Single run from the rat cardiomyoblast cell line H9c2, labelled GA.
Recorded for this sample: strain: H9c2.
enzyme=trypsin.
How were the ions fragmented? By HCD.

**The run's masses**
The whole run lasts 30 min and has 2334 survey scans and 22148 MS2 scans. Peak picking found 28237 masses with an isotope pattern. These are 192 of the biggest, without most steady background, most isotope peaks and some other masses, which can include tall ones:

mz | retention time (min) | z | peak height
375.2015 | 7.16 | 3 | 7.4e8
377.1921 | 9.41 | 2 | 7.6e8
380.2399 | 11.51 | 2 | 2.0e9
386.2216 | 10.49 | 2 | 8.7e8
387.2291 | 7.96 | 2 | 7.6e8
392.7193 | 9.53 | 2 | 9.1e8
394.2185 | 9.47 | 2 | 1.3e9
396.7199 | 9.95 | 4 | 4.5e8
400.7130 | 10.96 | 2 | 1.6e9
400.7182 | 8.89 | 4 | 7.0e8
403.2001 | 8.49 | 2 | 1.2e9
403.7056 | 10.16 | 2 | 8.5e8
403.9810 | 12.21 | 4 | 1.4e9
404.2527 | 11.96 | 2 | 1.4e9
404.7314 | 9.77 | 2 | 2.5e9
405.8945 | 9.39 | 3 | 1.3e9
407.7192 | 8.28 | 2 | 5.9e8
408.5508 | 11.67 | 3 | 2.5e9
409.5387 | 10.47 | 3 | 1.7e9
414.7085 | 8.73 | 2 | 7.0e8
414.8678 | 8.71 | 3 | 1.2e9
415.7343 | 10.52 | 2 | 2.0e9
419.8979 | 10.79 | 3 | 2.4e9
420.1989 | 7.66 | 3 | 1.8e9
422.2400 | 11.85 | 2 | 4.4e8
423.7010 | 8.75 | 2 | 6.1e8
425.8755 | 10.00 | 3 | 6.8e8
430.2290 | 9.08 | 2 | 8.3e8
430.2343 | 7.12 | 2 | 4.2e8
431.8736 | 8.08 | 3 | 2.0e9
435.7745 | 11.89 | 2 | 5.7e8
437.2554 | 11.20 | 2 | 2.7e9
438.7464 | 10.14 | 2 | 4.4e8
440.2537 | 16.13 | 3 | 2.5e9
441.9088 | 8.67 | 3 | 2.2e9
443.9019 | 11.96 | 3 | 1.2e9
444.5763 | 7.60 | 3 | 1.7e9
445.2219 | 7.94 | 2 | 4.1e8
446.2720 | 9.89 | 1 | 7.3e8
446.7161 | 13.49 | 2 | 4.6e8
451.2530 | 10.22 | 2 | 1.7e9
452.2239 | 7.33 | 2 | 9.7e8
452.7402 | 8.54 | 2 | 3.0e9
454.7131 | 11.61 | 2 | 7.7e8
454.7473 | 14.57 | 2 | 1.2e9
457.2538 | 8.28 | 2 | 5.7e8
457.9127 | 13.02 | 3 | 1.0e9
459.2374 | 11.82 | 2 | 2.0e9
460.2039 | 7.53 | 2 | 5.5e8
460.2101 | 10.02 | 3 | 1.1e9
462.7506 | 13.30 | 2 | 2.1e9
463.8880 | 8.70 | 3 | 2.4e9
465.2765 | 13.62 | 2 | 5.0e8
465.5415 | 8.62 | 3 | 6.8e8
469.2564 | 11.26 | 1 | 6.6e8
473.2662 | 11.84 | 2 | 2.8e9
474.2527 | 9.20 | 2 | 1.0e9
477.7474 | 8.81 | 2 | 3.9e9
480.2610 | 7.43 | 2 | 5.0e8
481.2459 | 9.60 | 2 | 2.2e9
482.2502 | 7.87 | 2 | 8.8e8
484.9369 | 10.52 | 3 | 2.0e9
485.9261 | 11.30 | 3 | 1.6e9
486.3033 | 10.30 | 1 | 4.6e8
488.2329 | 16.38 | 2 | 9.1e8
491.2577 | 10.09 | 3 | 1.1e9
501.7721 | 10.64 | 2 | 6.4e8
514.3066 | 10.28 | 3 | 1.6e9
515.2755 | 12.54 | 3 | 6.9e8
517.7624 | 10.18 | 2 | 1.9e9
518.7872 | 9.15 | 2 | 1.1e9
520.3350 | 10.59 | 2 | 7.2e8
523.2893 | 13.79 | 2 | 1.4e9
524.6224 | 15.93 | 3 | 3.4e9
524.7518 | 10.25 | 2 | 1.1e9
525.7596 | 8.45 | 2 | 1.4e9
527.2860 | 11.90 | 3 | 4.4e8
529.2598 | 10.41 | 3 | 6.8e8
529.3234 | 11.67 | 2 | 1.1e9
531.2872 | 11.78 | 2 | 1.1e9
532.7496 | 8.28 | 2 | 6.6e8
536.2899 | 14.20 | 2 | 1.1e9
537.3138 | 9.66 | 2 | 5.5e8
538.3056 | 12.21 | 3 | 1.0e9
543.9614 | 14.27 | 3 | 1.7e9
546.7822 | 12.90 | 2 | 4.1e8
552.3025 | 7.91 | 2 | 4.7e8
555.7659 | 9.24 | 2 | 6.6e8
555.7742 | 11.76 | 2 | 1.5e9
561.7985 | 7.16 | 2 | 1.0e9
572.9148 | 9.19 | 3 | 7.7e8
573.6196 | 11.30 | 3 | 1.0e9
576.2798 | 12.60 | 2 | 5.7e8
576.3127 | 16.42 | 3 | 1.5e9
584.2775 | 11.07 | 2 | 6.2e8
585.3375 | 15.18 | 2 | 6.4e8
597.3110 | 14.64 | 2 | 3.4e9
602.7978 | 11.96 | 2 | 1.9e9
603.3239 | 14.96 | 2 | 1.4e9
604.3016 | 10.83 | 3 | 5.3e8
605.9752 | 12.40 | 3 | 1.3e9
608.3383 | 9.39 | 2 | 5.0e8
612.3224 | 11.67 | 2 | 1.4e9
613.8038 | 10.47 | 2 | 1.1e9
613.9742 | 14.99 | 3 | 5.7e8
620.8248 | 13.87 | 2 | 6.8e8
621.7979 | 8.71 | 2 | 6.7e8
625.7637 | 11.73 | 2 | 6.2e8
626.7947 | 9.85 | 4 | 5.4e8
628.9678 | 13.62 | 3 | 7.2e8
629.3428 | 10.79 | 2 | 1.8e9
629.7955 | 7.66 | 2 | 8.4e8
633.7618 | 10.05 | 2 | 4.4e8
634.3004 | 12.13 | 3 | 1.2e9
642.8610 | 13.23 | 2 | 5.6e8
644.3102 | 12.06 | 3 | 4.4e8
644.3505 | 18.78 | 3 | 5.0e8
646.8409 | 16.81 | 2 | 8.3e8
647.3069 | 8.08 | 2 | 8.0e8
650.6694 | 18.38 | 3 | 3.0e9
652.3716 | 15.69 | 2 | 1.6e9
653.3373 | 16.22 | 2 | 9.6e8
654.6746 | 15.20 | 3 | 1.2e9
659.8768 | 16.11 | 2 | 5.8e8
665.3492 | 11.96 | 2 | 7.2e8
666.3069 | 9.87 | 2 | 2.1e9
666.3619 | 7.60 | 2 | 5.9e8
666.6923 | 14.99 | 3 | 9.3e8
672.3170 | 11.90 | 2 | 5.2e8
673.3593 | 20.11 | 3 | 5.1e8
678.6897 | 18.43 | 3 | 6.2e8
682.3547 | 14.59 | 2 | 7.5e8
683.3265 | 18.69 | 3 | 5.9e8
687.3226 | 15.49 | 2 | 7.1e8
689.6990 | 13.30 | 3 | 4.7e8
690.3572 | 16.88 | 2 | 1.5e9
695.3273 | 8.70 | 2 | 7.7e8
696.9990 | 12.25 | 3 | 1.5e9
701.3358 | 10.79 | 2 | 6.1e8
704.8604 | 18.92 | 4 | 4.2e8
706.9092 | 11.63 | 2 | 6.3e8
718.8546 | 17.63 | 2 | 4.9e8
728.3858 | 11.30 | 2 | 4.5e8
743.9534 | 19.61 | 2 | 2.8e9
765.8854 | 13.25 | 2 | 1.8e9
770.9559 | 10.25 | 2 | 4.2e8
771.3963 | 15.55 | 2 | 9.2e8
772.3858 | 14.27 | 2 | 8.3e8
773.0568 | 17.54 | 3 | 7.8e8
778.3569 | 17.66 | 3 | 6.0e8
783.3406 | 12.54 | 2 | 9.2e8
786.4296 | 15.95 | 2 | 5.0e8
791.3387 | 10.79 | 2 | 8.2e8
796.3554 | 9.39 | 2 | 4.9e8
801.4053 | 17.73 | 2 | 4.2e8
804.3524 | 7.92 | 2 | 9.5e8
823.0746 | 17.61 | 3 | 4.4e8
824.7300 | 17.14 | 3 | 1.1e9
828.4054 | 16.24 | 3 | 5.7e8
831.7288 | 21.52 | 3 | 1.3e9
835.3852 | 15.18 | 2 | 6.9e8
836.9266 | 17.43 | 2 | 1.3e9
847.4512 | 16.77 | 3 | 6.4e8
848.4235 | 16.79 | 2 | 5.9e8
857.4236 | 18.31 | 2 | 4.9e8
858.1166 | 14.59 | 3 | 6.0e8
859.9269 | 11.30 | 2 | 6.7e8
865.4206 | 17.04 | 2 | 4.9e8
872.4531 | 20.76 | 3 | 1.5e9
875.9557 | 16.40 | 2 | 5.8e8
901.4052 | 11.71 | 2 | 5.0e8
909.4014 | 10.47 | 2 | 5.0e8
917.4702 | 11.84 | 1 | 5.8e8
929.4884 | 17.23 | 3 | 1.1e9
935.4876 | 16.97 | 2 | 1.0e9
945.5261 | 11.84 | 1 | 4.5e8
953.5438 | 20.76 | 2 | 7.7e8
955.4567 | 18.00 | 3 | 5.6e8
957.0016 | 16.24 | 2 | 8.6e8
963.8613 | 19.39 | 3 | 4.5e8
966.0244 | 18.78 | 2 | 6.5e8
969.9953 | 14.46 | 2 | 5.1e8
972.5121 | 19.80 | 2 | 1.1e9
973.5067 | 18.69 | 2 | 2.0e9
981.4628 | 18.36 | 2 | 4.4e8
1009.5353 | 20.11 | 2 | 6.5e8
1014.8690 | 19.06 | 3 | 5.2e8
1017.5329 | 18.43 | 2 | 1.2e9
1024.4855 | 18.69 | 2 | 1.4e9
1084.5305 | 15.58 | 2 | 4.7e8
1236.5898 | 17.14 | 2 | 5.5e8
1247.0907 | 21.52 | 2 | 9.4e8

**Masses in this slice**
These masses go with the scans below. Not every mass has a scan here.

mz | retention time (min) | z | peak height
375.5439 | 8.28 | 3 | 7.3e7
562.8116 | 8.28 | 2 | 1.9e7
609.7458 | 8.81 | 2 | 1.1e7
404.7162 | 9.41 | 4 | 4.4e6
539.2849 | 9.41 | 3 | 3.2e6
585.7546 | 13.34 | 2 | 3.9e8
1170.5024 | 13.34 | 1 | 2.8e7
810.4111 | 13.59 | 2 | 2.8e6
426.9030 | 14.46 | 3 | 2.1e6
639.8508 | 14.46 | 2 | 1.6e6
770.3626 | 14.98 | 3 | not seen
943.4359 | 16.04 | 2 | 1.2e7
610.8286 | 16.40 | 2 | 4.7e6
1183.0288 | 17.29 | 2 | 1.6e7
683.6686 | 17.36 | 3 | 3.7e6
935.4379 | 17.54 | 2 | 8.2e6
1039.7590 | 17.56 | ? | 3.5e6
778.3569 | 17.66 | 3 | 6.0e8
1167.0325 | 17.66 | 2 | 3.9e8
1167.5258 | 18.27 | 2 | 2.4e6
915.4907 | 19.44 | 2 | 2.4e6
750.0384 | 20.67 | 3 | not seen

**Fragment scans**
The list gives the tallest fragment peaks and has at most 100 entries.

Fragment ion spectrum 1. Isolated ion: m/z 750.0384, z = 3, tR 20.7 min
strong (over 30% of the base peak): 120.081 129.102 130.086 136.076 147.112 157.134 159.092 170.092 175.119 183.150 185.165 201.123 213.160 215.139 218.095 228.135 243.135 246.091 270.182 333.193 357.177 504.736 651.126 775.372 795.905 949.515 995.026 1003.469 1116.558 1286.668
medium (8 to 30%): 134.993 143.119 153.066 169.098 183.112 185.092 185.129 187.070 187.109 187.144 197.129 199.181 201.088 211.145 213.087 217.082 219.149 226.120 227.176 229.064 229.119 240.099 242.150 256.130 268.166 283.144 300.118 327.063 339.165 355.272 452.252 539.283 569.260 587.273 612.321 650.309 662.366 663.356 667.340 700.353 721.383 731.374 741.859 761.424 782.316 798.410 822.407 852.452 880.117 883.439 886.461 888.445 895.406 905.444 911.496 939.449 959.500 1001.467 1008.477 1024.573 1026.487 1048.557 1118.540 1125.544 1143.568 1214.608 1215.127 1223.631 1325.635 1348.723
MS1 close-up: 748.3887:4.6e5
Fragment assignments: no assignments
Match: unknown

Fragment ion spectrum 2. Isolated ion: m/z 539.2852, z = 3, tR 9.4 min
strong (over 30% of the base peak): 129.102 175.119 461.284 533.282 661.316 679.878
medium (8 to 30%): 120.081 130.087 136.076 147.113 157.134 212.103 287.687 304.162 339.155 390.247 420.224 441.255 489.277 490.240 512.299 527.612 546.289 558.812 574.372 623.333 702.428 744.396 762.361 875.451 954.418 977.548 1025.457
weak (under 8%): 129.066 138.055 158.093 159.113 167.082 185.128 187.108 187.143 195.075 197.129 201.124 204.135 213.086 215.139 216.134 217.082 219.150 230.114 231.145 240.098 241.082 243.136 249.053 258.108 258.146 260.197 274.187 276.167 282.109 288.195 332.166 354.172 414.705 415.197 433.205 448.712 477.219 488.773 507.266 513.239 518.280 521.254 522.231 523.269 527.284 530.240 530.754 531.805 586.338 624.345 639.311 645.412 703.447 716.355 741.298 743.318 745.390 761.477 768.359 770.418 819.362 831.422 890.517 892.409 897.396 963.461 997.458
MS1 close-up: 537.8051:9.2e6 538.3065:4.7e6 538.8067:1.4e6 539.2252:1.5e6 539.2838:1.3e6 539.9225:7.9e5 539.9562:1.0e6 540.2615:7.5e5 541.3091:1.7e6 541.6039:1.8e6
Fragment assignments:
m/z 175.119: y1+
m/z 390.247: y3+
m/z 461.284: y4+
m/z 231.145: y4++
m/z 574.372: y5+
m/z 287.687: y5++
m/z 645.412: y6+
m/z 702.428: y7+
m/z 558.812: y10++
m/z 623.333: y11++
m/z 679.878: y12++
m/z 744.396: y13++
m/z 258.108: b2+
m/z 158.093: y1-NH3+
m/z 240.098: b2-H2O+
m/z 241.082: b2-NH3+
m/z 639.311: b5-NH3+
m/z 768.359: b6-NH3+
m/z 897.396: b7-NH3+
m/z 448.712: b7-H2O++
m/z 954.418: b8-NH3+
m/z 477.219: b8-H2O++
m/z 1025.457: b9-NH3+
m/z 230.114: a2+
m/z 533.282: precursor-H2O+++
m/z 129.066: internal-GA
m/z 157.134: internal-AL-CO
m/z 185.128: internal-AL
m/z 215.139: internal-EL-CO
m/z 216.134: internal-SK
m/z 243.136: internal-EL
m/z 415.197: internal-ERE
Match: QELEREEGALASKR, probability 0.99

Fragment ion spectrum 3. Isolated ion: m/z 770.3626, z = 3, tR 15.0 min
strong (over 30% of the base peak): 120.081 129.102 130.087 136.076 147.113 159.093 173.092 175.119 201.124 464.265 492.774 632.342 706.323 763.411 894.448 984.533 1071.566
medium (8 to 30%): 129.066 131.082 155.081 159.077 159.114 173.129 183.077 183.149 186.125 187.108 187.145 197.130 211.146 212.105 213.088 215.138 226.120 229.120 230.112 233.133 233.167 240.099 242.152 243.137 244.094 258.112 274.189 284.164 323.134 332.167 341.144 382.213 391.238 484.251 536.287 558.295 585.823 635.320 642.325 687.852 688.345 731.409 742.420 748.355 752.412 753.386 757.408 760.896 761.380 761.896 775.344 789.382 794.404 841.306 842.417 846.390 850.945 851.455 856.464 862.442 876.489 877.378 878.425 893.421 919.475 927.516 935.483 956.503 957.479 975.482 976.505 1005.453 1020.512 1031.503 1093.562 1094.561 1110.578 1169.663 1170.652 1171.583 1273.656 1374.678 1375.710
Fragment assignments:
m/z 175.119: y1+
m/z 274.189: y2+
m/z 635.320: y5+
m/z 862.442: y7+
m/z 919.475: y8+
m/z 1020.512: y9+
m/z 775.344: b6+
m/z 846.390: b7+
m/z 159.093: immonium W
Match: KWEEAMANAQETGNLVM[+15.9949]DVR with an M+1 precursor, probability 0.80

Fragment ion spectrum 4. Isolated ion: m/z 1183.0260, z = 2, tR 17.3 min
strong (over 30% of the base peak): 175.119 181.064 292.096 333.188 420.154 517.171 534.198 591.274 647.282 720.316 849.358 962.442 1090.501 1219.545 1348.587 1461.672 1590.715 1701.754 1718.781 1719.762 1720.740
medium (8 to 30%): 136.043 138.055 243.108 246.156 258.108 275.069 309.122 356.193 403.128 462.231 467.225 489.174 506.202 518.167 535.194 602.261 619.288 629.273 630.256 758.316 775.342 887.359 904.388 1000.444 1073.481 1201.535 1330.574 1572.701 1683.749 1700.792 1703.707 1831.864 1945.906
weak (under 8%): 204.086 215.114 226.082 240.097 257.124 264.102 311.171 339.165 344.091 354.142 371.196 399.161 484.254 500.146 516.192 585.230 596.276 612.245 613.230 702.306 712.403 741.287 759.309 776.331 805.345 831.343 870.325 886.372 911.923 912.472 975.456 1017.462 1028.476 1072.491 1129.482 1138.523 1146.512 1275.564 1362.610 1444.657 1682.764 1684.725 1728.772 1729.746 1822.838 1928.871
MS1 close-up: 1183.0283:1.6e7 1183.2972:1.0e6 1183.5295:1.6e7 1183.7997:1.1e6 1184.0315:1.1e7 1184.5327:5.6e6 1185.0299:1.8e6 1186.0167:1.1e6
Fragment assignments:
m/z 175.119: y1+
m/z 246.156: y2+
m/z 333.188: y3+
m/z 462.231: y4+
m/z 591.274: y5+
m/z 720.316: y6+
m/z 849.358: y7+
m/z 962.442: y8+
m/z 1090.501: y9+
m/z 1219.545: y10+
m/z 1348.587: y11+
m/z 1461.672: y12+
m/z 1590.715: y13+
m/z 1718.781: y14+
m/z 1831.864: y15+
m/z 1945.906: y16+
m/z 292.096: b2+
m/z 420.154: b3+
m/z 534.198: b4+
m/z 647.282: b5+
m/z 775.342: b6+
m/z 904.388: b7+
m/z 1017.462: b8+
m/z 1146.512: b9+
m/z 1275.564: b10+
m/z 702.306: y6-H2O+
m/z 831.343: y7-H2O+
m/z 1072.491: y9-H2O+
m/z 1073.481: y9-NH3+
m/z 1201.535: y10-H2O+
m/z 1330.574: y11-H2O+
m/z 1444.657: y12-NH3+
m/z 1572.701: y13-H2O+
m/z 1701.754: y14-NH3+
m/z 1928.871: y16-NH3+
m/z 1028.476: y17-H2O++
m/z 275.069: b2-NH3+
m/z 403.128: b3-NH3+
m/z 516.192: b4-H2O+
m/z 517.171: b4-NH3+
m/z 629.273: b5-H2O+
m/z 630.256: b5-NH3+
m/z 758.316: b6-NH3+
m/z 886.372: b7-H2O+
m/z 887.359: b7-NH3+
m/z 1000.444: b8-NH3+
m/z 1129.482: b9-NH3+
m/z 136.043: a1+
m/z 264.102: a2+
m/z 506.202: a4+
m/z 619.288: a5+
m/z 215.114: internal-QN-CO
m/z 240.097: internal-QE-H2O
m/z 243.108: internal-QN
m/z 257.124: internal-QQ
m/z 258.108: internal-QE
m/z 356.193: internal-QNI
m/z 484.254: internal-QQNI
Match: M[+31.9898]QQNIQELEEQLEEEESAR, probability 0.80

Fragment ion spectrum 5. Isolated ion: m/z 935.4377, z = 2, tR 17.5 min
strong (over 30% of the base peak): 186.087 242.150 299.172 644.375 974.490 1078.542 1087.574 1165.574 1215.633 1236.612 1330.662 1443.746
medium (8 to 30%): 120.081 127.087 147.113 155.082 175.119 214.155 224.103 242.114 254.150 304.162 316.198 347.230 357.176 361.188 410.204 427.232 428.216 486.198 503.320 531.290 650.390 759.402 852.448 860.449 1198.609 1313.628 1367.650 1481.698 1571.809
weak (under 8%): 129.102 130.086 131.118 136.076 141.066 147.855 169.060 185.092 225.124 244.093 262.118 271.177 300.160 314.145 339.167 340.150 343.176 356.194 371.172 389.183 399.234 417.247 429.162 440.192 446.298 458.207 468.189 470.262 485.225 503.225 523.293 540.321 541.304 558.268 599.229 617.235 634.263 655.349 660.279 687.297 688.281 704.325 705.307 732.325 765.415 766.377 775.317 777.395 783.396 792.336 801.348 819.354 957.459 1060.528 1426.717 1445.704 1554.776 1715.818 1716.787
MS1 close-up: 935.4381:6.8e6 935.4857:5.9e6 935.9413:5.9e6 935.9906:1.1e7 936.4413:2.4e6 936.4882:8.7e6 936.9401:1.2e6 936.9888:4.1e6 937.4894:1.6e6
Fragment assignments:
m/z 147.113: y1+
m/z 347.230: y3+
m/z 446.298: y4+
m/z 503.320: y5+
m/z 650.390: y6+
m/z 765.415: y7+
m/z 852.448: y8+
m/z 1078.542: y10+
m/z 1165.574: y11+
m/z 1236.612: y12+
m/z 1367.650: y13+
m/z 1481.698: y14+
m/z 155.082: b2+
m/z 242.114: b3+
m/z 389.183: b4+
m/z 503.225: b5+
m/z 634.263: b6+
m/z 705.307: b7+
m/z 792.336: b8+
m/z 129.102: y1-H2O+
m/z 130.086: y1-NH3+
m/z 1060.528: y10-H2O+
m/z 224.103: b3-H2O+
m/z 371.172: b4-H2O+
m/z 486.198: b5-NH3+
m/z 617.235: b6-NH3+
m/z 687.297: b7-H2O+
m/z 688.281: b7-NH3+
m/z 775.317: b8-NH3+
m/z 127.087: a2+
m/z 361.188: a4+
m/z 429.162: internal-PESD
m/z 120.081: immonium F
Match: GPSFNMASPESDFGVSLK, probability 0.99
Further peaks fit a co-eluting peptide: ANLQIDQINTDLNLER, 2+, precursor 935.49. Ions: y1+ 175.119, b2+ 186.087, b3+ 299.172, y2+ 304.162, y3+ 417.247, b4+ 427.232, y4+ 531.290, y5+ 644.375, y6+ 759.402, b7+ 783.396, y7+ 860.449, y8+ 974.490, y9+ 1087.574, y10+ 1215.633, y11+ 1330.662, y12+ 1443.746, y13+ 1571.809

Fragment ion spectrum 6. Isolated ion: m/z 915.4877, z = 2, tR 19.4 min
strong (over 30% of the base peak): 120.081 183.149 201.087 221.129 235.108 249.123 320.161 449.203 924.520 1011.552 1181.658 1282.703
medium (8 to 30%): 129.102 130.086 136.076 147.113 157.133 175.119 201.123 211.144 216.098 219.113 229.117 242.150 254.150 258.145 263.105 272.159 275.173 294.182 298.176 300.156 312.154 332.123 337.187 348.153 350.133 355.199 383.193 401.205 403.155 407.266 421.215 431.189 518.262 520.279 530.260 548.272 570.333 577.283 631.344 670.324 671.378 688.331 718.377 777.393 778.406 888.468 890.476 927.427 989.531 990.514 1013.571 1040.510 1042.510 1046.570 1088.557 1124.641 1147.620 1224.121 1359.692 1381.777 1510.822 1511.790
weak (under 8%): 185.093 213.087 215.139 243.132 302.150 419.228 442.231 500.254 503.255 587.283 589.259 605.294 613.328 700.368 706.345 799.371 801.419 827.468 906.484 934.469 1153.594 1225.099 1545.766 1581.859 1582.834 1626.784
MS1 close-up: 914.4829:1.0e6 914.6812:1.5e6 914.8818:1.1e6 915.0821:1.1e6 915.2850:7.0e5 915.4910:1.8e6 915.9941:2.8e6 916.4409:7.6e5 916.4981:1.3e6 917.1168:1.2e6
Fragment assignments:
m/z 147.113: y1+
m/z 294.182: y2+
m/z 407.266: y3+
m/z 570.333: y4+
m/z 671.378: y5+
m/z 827.468: y7+
m/z 924.520: y8+
m/z 1011.552: y9+
m/z 1124.641: y10+
m/z 1181.658: y11+
m/z 1282.703: y12+
m/z 1381.777: y13+
m/z 1510.822: y14+
m/z 1581.859: y15+
m/z 249.123: b2+
m/z 320.161: b3+
m/z 449.203: b4+
m/z 548.272: b5+
m/z 706.345: b7+
m/z 129.102: y1-H2O+
m/z 130.086: y1-NH3+
m/z 302.150: b3-H2O+
m/z 431.189: b4-H2O+
m/z 530.260: b5-H2O+
m/z 688.331: b7-H2O+
m/z 801.419: b8-H2O+
m/z 221.129: a2+
m/z 520.279: a5+
m/z 906.484: precursor-H2O++
m/z 185.093: internal-SP
m/z 201.087: internal-AE
m/z 201.123: internal-VT
m/z 219.113: internal-FA
m/z 229.117: internal-EV
m/z 254.150: internal-PGV
m/z 258.145: internal-VTG
m/z 272.159: internal-TGL
m/z 298.176: internal-LSP
m/z 300.156: internal-AEV
m/z 348.153: internal-FAE
m/z 355.199: internal-GLSP
m/z 401.205: internal-AEVT
m/z 518.262: internal-PGVTY
m/z 631.344: internal-PGVTYL
m/z 120.081: immonium F
m/z 136.076: immonium Y
Match: TFAEVTGLSPGVTYLFK, probability 0.99

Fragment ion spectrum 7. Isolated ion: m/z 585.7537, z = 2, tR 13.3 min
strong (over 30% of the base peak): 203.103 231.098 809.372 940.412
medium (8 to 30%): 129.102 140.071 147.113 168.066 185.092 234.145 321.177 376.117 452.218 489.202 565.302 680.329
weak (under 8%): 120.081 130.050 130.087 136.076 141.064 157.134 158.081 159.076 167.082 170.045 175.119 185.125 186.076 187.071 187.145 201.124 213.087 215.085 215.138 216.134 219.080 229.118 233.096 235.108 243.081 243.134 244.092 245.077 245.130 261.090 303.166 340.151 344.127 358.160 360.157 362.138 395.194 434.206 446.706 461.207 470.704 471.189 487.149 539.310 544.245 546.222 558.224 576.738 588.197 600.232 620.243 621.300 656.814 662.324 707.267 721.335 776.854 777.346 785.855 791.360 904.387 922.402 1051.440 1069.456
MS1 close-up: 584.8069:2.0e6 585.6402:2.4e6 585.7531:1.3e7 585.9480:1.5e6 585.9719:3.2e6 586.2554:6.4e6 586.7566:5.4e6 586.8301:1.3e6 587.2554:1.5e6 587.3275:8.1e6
Fragment assignments:
m/z 147.113: y1+
m/z 234.145: y2+
m/z 321.177: y3+
m/z 452.218: y4+
m/z 565.302: y5+
m/z 680.329: y6+
m/z 809.372: y7+
m/z 940.412: y8+
m/z 1069.456: y9+
m/z 231.098: b2+
m/z 362.138: b3+
m/z 129.102: y1-H2O+
m/z 130.087: y1-NH3+
m/z 216.134: y2-H2O+
m/z 303.166: y3-H2O+
m/z 434.206: y4-H2O+
m/z 662.324: y6-H2O+
m/z 791.360: y7-H2O+
m/z 922.402: y8-H2O+
m/z 1051.440: y9-H2O+
m/z 213.087: b2-H2O+
m/z 344.127: b3-H2O+
m/z 588.197: b5-H2O+
m/z 203.103: a2+
m/z 201.124: internal-DL-CO
m/z 219.080: internal-MS
m/z 229.118: internal-DL
m/z 233.096: internal-EM-CO
m/z 243.081: internal-EM-H2O
m/z 245.077: internal-ED
m/z 245.130: internal-LM
m/z 261.090: internal-EM
m/z 340.151: internal-EDL-H2O
m/z 358.160: internal-EDL
m/z 360.157: internal-DLM
m/z 376.117: internal-MED
m/z 489.202: internal-MEDL
Match: TEMEDLMSSK, probability 0.99

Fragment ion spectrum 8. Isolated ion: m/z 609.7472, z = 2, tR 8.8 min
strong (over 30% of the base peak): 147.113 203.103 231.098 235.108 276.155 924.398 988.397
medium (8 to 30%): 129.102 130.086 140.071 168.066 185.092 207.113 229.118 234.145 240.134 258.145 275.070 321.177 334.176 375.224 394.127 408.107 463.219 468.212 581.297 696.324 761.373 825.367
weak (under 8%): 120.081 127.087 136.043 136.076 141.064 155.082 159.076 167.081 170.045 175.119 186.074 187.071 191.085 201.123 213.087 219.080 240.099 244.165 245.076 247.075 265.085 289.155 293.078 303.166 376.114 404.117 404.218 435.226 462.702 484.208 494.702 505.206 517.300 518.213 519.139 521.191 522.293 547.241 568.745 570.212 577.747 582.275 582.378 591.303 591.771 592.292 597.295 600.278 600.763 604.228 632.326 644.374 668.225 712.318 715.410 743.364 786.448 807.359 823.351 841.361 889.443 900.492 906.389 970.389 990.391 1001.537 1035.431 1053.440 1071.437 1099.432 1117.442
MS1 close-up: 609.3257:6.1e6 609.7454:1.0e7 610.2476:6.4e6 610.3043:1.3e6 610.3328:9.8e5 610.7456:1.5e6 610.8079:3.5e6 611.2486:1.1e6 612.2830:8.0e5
Relative to scan 7, this peptide measures about 47.99 Da heavier. The peaks in common include scan 7's b2+, y1+, y2+ and y3+. Shifted by that mass: scan 7's y8+ to 988.397, y9+ to 1117.442.
Fragment assignments:
m/z 147.113: y1+
m/z 234.145: y2+
m/z 321.177: y3+
m/z 468.212: y4+
m/z 581.297: y5+
m/z 696.324: y6+
m/z 825.367: y7+
m/z 988.397: y8+
m/z 494.702: y8++
m/z 1117.442: y9+
m/z 231.098: b2+
m/z 394.127: b3+
m/z 129.102: y1-H2O+
m/z 130.086: y1-NH3+
m/z 303.166: y3-H2O+
m/z 404.218: y4-CH4SO+
m/z 517.300: y5-CH4SO+
m/z 632.326: y6-CH4SO+
m/z 761.373: y7-CH4SO+
m/z 807.359: y7-H2O+
m/z 924.398: y8-CH4SO+
m/z 970.389: y8-H2O+
m/z 462.702: y8-CH4SO++
m/z 1053.440: y9-CH4SO+
m/z 1099.432: y9-H2O+
m/z 213.087: b2-H2O+
m/z 376.114: b3-H2O+
m/z 203.103: a2+
m/z 577.747: precursor-CH4SO++
m/z 408.107: internal-M[+31.9898]ED
m/z 521.191: internal-M[+31.9898]EDL
Match: TEM[+31.9898]EDLM[+15.9949]SSK, probability 0.90

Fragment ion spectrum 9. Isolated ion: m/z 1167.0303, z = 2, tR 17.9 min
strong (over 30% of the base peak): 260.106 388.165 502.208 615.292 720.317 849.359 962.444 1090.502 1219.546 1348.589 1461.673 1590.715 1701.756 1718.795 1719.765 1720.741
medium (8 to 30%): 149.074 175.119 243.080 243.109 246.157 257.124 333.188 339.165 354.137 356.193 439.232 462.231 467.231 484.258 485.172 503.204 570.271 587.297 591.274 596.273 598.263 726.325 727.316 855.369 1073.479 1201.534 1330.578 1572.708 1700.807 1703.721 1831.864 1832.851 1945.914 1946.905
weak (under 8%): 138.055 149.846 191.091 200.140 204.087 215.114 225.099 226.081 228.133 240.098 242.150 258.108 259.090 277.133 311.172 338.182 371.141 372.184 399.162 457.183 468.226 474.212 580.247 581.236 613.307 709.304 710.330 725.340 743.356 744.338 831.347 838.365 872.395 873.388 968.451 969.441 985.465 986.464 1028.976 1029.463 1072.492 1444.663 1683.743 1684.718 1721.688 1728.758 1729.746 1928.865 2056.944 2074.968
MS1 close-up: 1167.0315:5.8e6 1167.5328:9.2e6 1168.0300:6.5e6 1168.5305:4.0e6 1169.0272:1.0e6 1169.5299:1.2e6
Fragment assignments:
m/z 175.119: y1+
m/z 246.157: y2+
m/z 333.188: y3+
m/z 462.231: y4+
m/z 591.274: y5+
m/z 720.317: y6+
m/z 849.359: y7+
m/z 962.444: y8+
m/z 1090.502: y9+
m/z 1219.546: y10+
m/z 1348.589: y11+
m/z 1461.673: y12+
m/z 1590.715: y13+
m/z 1831.864: y15+
m/z 1945.914: y16+
m/z 260.106: b2+
m/z 388.165: b3+
m/z 502.208: b4+
m/z 615.292: b5+
m/z 743.356: b6+
m/z 872.395: b7+
m/z 831.347: y7-H2O+
m/z 1072.492: y9-H2O+
m/z 1073.479: y9-NH3+
m/z 1201.534: y10-H2O+
m/z 1330.578: y11-H2O+
m/z 1572.708: y13-H2O+
m/z 1701.756: y14-NH3+
m/z 1928.865: y16-NH3+
m/z 2056.944: y17-NH3+
m/z 1028.976: y17-NH3++
m/z 243.080: b2-NH3+
m/z 371.141: b3-NH3+
m/z 598.263: b5-NH3+
m/z 725.340: b6-H2O+
m/z 726.325: b6-NH3+
m/z 855.369: b7-NH3+
m/z 968.451: b8-NH3+
m/z 474.212: a4+
m/z 587.297: a5+
m/z 200.140: internal-NI-CO
m/z 215.114: internal-QN-CO
m/z 228.133: internal-NI
m/z 240.098: internal-QE-H2O
m/z 242.150: internal-IQ
m/z 243.109: internal-QN
m/z 257.124: internal-QQ
m/z 258.108: internal-QE
m/z 356.193: internal-QNI
m/z 1946.905: y16+ isotope
Match: MQQNIQELEEQLEEEESAR, probability 0.99

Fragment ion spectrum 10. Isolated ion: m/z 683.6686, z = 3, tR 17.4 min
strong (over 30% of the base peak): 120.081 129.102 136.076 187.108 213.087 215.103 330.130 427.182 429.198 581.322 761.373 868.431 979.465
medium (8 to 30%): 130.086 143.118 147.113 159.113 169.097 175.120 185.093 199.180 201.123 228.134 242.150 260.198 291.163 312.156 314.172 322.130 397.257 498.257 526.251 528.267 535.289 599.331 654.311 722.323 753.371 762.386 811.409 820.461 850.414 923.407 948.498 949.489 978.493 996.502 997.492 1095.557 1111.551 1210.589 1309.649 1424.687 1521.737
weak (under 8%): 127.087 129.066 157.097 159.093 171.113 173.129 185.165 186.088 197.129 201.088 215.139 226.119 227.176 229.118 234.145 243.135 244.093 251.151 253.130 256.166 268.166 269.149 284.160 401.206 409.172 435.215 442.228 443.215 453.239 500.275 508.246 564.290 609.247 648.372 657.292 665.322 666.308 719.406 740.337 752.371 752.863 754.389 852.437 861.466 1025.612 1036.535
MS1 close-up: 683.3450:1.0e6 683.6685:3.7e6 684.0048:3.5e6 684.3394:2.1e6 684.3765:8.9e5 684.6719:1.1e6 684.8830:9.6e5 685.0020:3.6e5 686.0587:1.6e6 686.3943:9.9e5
Fragment assignments:
m/z 147.113: y1+
m/z 260.198: y2+
m/z 397.257: y3+
m/z 599.331: y4+
m/z 811.409: y6+
m/z 868.431: y7+
m/z 996.502: y8+
m/z 1095.557: y9+
m/z 1210.589: y10+
m/z 1309.649: y11+
m/z 1424.687: y12+
m/z 1521.737: y13+
m/z 761.373: y13++
m/z 215.103: b2+
m/z 314.172: b3+
m/z 429.198: b4+
m/z 528.267: b5+
m/z 129.102: y1-H2O+
m/z 130.086: y1-NH3+
m/z 581.322: y4-H2O+
m/z 850.414: y7-H2O+
m/z 979.465: y8-NH3+
m/z 752.371: y13-H2O++
m/z 752.863: y13-NH3++
m/z 187.108: a2+
m/z 401.206: a4+
m/z 500.275: a5+
m/z 185.093: internal-PD-CO
m/z 186.088: internal-QG
m/z 197.129: internal-VP
m/z 213.087: internal-PD
m/z 228.134: internal-VQ
m/z 251.151: internal-HL
m/z 312.156: internal-DVP
m/z 330.130: internal-DVD
m/z 427.182: internal-DVPD
m/z 442.228: internal-VDVQ
m/z 526.251: internal-PDVDV
m/z 654.311: internal-PDVDVQ
m/z 159.093: immonium W
m/z 753.371: y13-NH3++ isotope
Match: VDVDVPDVDVQGPDW[+15.9949]HLK, probability 0.90

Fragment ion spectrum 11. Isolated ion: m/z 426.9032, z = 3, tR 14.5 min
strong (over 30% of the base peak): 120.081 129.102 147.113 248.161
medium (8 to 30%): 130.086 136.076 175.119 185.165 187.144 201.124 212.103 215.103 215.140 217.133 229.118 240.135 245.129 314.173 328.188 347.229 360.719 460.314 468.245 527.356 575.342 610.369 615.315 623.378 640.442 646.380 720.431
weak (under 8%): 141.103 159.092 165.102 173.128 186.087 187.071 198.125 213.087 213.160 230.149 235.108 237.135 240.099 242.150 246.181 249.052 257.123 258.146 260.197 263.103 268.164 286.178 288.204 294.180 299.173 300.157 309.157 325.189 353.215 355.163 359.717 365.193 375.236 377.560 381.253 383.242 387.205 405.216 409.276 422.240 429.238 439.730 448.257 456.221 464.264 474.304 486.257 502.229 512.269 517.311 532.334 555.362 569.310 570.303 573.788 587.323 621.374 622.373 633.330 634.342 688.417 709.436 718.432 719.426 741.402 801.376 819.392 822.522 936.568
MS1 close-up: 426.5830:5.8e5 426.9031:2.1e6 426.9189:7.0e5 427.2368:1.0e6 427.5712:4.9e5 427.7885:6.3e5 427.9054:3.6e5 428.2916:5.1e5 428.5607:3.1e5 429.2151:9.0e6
Fragment assignments:
m/z 147.113: y1+
m/z 248.161: y2+
m/z 347.229: y3+
m/z 460.314: y4+
m/z 575.342: y5+
m/z 646.380: y6+
m/z 258.146: b2+
m/z 486.257: b4+
m/z 633.330: b5+
m/z 819.392: b7+
m/z 129.102: y1-H2O+
m/z 130.086: y1-NH3+
m/z 240.135: b2-H2O+
m/z 353.215: b3-H2O+
m/z 468.245: b4-H2O+
m/z 615.315: b5-H2O+
m/z 801.376: b7-H2O+
m/z 230.149: a2+
m/z 300.157: internal-ADI
m/z 328.188: internal-DIV
m/z 429.238: internal-DIVT
m/z 120.081: immonium F
Match: EKIDFADIVTK, probability 0.99

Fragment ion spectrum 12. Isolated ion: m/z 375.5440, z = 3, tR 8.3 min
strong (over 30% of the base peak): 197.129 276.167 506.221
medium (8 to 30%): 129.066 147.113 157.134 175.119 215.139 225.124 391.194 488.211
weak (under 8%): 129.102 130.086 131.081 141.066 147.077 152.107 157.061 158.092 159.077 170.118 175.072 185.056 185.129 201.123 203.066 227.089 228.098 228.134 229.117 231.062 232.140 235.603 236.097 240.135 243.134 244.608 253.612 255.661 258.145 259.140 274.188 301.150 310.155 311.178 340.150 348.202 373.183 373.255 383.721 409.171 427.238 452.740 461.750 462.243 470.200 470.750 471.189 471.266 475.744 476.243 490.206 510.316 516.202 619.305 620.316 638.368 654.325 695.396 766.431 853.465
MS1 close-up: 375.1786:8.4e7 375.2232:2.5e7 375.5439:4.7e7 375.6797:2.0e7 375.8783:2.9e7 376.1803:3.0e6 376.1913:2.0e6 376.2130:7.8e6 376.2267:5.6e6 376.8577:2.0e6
Fragment assignments:
m/z 175.119: y1+
m/z 274.188: y2+
m/z 373.255: y3+
m/z 510.316: y4+
m/z 255.661: y4++
m/z 638.368: y5+
m/z 695.396: y6+
m/z 348.202: y6++
m/z 766.431: y7+
m/z 383.721: y7++
m/z 853.465: y8+
m/z 427.238: y8++
m/z 470.750: y9++
m/z 185.129: b2+
m/z 158.092: y1-NH3+
m/z 311.178: y5-NH3++
m/z 461.750: y9-H2O++
m/z 462.243: y9-NH3++
m/z 157.134: a2+
Match: ALSSAGQHVVR, probability 0.99

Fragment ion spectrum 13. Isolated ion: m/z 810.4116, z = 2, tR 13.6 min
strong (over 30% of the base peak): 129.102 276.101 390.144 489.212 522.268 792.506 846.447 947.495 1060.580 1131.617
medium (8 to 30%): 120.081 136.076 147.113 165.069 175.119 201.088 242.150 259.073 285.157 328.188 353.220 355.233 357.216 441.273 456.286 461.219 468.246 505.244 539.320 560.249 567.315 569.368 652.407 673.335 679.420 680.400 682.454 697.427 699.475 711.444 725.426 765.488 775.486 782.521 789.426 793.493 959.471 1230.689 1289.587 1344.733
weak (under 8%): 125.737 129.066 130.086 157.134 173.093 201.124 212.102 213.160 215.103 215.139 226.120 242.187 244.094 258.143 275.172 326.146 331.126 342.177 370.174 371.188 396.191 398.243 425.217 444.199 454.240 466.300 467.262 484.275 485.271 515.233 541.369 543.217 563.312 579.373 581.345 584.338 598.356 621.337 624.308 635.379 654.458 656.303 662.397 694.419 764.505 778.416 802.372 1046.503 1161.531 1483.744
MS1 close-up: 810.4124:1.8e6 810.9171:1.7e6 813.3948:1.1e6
Fragment assignments:
m/z 175.119: y1+
m/z 425.217: y3+
m/z 522.268: y4+
m/z 621.337: y5+
m/z 789.426: y7+
m/z 846.447: y8+
m/z 947.495: y9+
m/z 1060.580: y10+
m/z 1131.617: y11+
m/z 1230.689: y12+
m/z 1344.733: y13+
m/z 276.101: b2+
m/z 390.144: b3+
m/z 489.212: b4+
m/z 560.249: b5+
m/z 673.335: b6+
m/z 505.244: y4-NH3+
m/z 212.102: b2-CH4SO+
m/z 259.073: b2-NH3+
m/z 326.146: b3-CH4SO+
m/z 656.303: b6-NH3+
m/z 461.219: a4+
m/z 778.416: precursor-CH4SO++
m/z 215.139: internal-IT
m/z 226.120: internal-GPA
m/z 285.157: internal-NVA
m/z 342.177: internal-QNV
m/z 398.243: internal-NVAI
m/z 136.076: immonium Y
Match: M[+15.9949]QNVAITGPAVPYSR, probability 0.99

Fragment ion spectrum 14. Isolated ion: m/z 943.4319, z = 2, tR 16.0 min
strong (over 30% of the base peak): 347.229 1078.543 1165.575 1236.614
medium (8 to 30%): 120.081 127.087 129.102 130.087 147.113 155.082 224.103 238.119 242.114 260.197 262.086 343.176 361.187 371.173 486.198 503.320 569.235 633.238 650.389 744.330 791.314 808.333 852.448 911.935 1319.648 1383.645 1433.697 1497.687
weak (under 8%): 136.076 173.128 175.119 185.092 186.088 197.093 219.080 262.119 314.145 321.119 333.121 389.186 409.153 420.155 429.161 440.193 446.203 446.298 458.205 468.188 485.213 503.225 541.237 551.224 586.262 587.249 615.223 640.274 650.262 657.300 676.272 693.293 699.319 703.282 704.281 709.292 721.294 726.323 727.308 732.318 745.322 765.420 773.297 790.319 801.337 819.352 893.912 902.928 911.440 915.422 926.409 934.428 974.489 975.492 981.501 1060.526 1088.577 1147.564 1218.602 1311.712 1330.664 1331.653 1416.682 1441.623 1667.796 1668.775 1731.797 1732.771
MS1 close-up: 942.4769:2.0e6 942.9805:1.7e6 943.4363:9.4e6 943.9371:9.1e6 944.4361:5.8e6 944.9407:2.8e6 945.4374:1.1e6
Compared with scan 5, this peptide measures about 15.99 Da heavier. The peaks in common include that scan's y4+, y5+, y6+, y7+, y8+, y10+, y11+ and y12+. Moved by the same mass: scan 5's b6+ to 650.262, b7+ to 721.294, b8+ to 808.333, y13+ to 1383.645, y14+ to 1497.687.
Fragment assignments:
m/z 147.113: y1+
m/z 260.197: y2+
m/z 347.229: y3+
m/z 446.298: y4+
m/z 503.320: y5+
m/z 650.389: y6+
m/z 765.420: y7+
m/z 852.448: y8+
m/z 1078.543: y10+
m/z 1165.575: y11+
m/z 1236.614: y12+
m/z 1383.645: y13+
m/z 1497.687: y14+
m/z 1731.797: y16+
m/z 155.082: b2+
m/z 242.114: b3+
m/z 389.186: b4+
m/z 503.225: b5+
m/z 650.262: b6+
m/z 721.294: b7+
m/z 808.333: b8+
m/z 129.102: y1-H2O+
m/z 130.087: y1-NH3+
m/z 1060.526: y10-H2O+
m/z 1147.564: y11-H2O+
m/z 1218.602: y12-H2O+
m/z 1319.648: y13-CH4SO+
m/z 1433.697: y14-CH4SO+
m/z 1667.796: y16-CH4SO+
m/z 224.103: b3-H2O+
m/z 371.173: b4-H2O+
m/z 485.213: b5-H2O+
m/z 486.198: b5-NH3+
m/z 586.262: b6-CH4SO+
m/z 633.238: b6-NH3+
m/z 657.300: b7-CH4SO+
m/z 703.282: b7-H2O+
m/z 744.330: b8-CH4SO+
m/z 790.319: b8-H2O+
m/z 127.087: a2+
m/z 361.187: a4+
m/z 911.440: precursor-CH4SO++
m/z 934.428: precursor-H2O++
m/z 185.092: internal-PS
m/z 219.080: internal-M[+15.9949]A
m/z 262.086: internal-NM[+15.9949]
m/z 262.119: internal-FN
m/z 333.121: internal-NM[+15.9949]A
m/z 409.153: internal-FNM[+15.9949]
m/z 420.155: internal-NM[+15.9949]AS
m/z 429.161: internal-PESD
m/z 446.203: internal-PSFN
m/z 120.081: immonium F
m/z 911.935: precursor-CH4SO++ isotope
Match: GPSFNM[+15.9949]ASPESDFGVSLK, probability 0.99

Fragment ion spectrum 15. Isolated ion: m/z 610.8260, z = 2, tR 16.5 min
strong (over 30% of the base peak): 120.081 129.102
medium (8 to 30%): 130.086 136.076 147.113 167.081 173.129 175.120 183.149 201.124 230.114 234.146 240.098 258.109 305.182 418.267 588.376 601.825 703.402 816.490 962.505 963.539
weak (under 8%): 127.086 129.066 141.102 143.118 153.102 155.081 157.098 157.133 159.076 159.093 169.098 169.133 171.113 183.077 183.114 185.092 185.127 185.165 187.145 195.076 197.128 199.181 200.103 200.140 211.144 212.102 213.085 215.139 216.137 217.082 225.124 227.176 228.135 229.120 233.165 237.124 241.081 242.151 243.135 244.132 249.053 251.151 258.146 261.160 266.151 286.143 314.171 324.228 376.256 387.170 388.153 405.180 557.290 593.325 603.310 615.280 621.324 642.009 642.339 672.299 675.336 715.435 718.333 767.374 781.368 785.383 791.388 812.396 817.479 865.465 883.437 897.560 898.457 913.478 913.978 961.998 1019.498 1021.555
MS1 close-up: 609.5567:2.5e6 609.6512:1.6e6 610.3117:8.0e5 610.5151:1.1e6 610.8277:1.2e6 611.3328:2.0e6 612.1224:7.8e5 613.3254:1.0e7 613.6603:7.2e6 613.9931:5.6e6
Fragment assignments:
m/z 147.113: y1+
m/z 234.146: y2+
m/z 305.182: y3+
m/z 418.267: y4+
m/z 588.376: y6+
m/z 703.402: y7+
m/z 816.490: y8+
m/z 963.539: y9+
m/z 258.109: b2+
m/z 405.180: b3+
m/z 129.102: y1-H2O+
m/z 130.086: y1-NH3+
m/z 216.137: y2-H2O+
m/z 240.098: b2-H2O+
m/z 241.081: b2-NH3+
m/z 387.170: b3-H2O+
m/z 388.153: b3-NH3+
m/z 615.280: b5-H2O+
m/z 672.299: b6-H2O+
m/z 785.383: b7-H2O+
m/z 898.457: b8-H2O+
m/z 230.114: a2+
m/z 601.825: precursor-H2O++
m/z 143.118: internal-GI-CO
m/z 157.133: internal-LA-CO
m/z 159.076: internal-AS
m/z 171.113: internal-GI
m/z 185.127: internal-LA
m/z 199.181: internal-IL-CO
m/z 201.124: internal-ID-CO
m/z 227.176: internal-IL
m/z 229.120: internal-ID
m/z 233.165: internal-FI-CO
m/z 261.160: internal-FI
m/z 286.143: internal-IDG
m/z 120.081: immonium F
Match: QEFIDGILASK, probability 0.90

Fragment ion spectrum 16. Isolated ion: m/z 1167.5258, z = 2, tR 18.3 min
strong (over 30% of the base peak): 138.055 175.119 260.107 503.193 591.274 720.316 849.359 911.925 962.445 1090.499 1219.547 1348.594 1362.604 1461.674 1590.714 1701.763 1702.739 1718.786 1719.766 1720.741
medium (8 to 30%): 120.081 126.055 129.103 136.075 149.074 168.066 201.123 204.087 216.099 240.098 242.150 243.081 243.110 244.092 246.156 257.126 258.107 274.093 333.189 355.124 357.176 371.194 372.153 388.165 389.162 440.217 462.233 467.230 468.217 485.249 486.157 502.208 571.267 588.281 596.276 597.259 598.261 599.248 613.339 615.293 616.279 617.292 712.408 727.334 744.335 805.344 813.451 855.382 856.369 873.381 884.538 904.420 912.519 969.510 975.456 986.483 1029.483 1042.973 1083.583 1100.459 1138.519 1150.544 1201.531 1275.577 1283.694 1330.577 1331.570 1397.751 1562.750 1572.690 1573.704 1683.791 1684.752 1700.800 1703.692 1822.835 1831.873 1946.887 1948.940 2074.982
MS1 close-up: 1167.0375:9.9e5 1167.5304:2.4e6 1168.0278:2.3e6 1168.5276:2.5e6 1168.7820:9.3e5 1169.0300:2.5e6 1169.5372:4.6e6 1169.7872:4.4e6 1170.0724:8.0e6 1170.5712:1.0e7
Relative to scan 9, the neutral mass is about 0.99 Da heavier. Shared peaks include scan 9's y7+, y8+, y9+, y10+, y11+, y12+, y13+ and y15+. Shifted by that mass: scan 9's b4+ to 503.193, b5+ to 616.279, b6+ to 744.335, b7+ to 873.381, y16+ to 1946.887.
Fragment assignments:
m/z 175.119: y1+
m/z 246.156: y2+
m/z 333.189: y3+
m/z 462.233: y4+
m/z 591.274: y5+
m/z 720.316: y6+
m/z 849.359: y7+
m/z 962.445: y8+
m/z 1090.499: y9+
m/z 1219.547: y10+
m/z 1348.594: y11+
m/z 1461.674: y12+
m/z 1590.714: y13+
m/z 1718.786: y14+
m/z 1831.873: y15+
m/z 1946.887: y16+
m/z 260.107: b2+
m/z 388.165: b3+
m/z 503.193: b4+
m/z 616.279: b5+
m/z 744.335: b6+
m/z 873.381: b7+
m/z 1201.531: y10-H2O+
m/z 1330.577: y11-H2O+
m/z 1331.570: y11-NH3+
m/z 1572.690: y13-H2O+
m/z 1573.704: y13-NH3+
m/z 1701.763: y14-NH3+
m/z 243.081: b2-NH3+
m/z 598.261: b5-H2O+
m/z 599.248: b5-NH3+
m/z 588.281: a5+
m/z 216.099: internal-QN[+0.9840]-CO
m/z 240.098: internal-QE-H2O
m/z 242.150: internal-IQ
m/z 244.092: internal-QN[+0.9840]
m/z 257.126: internal-QQ
m/z 258.107: internal-QE
m/z 357.176: internal-QN[+0.9840]I
m/z 371.194: internal-IQE
m/z 372.153: internal-QQN[+0.9840]
Match: MQQN[+0.9840]IQELEEQLEEEESAR, probability 0.98

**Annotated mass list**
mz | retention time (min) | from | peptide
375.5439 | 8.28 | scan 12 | ALSSAGQHVVR
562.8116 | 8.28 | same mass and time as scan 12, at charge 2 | ALSSAGQHVVR
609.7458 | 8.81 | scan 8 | TEM[+31.9898]EDLM[+15.9949]SSK
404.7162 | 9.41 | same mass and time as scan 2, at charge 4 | QELEREEGALASKR
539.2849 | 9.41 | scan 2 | QELEREEGALASKR
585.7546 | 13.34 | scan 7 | TEMEDLMSSK
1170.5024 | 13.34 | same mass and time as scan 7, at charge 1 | TEMEDLMSSK
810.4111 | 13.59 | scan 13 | M[+15.9949]QNVAITGPAVPYSR
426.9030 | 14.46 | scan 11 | EKIDFADIVTK
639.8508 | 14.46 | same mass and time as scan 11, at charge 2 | EKIDFADIVTK
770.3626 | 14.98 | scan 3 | KWEEAMANAQETGNLVM[+15.9949]DVR with an M+1 precursor (uncertain)
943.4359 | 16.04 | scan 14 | GPSFNM[+15.9949]ASPESDFGVSLK
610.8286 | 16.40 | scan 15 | QEFIDGILASK
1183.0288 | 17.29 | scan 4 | M[+31.9898]QQNIQELEEQLEEEESAR (uncertain)
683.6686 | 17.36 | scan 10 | VDVDVPDVDVQGPDW[+15.9949]HLK
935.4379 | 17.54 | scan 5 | GPSFNMASPESDFGVSLK
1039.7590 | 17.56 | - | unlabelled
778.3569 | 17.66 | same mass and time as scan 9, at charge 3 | MQQNIQELEEQLEEEESAR
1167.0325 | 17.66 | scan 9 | MQQNIQELEEQLEEEESAR
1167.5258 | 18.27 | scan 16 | MQQN[+0.9840]IQELEEQLEEEESAR
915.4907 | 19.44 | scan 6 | TFAEVTGLSPGVTYLFK
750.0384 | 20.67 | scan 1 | unlabelled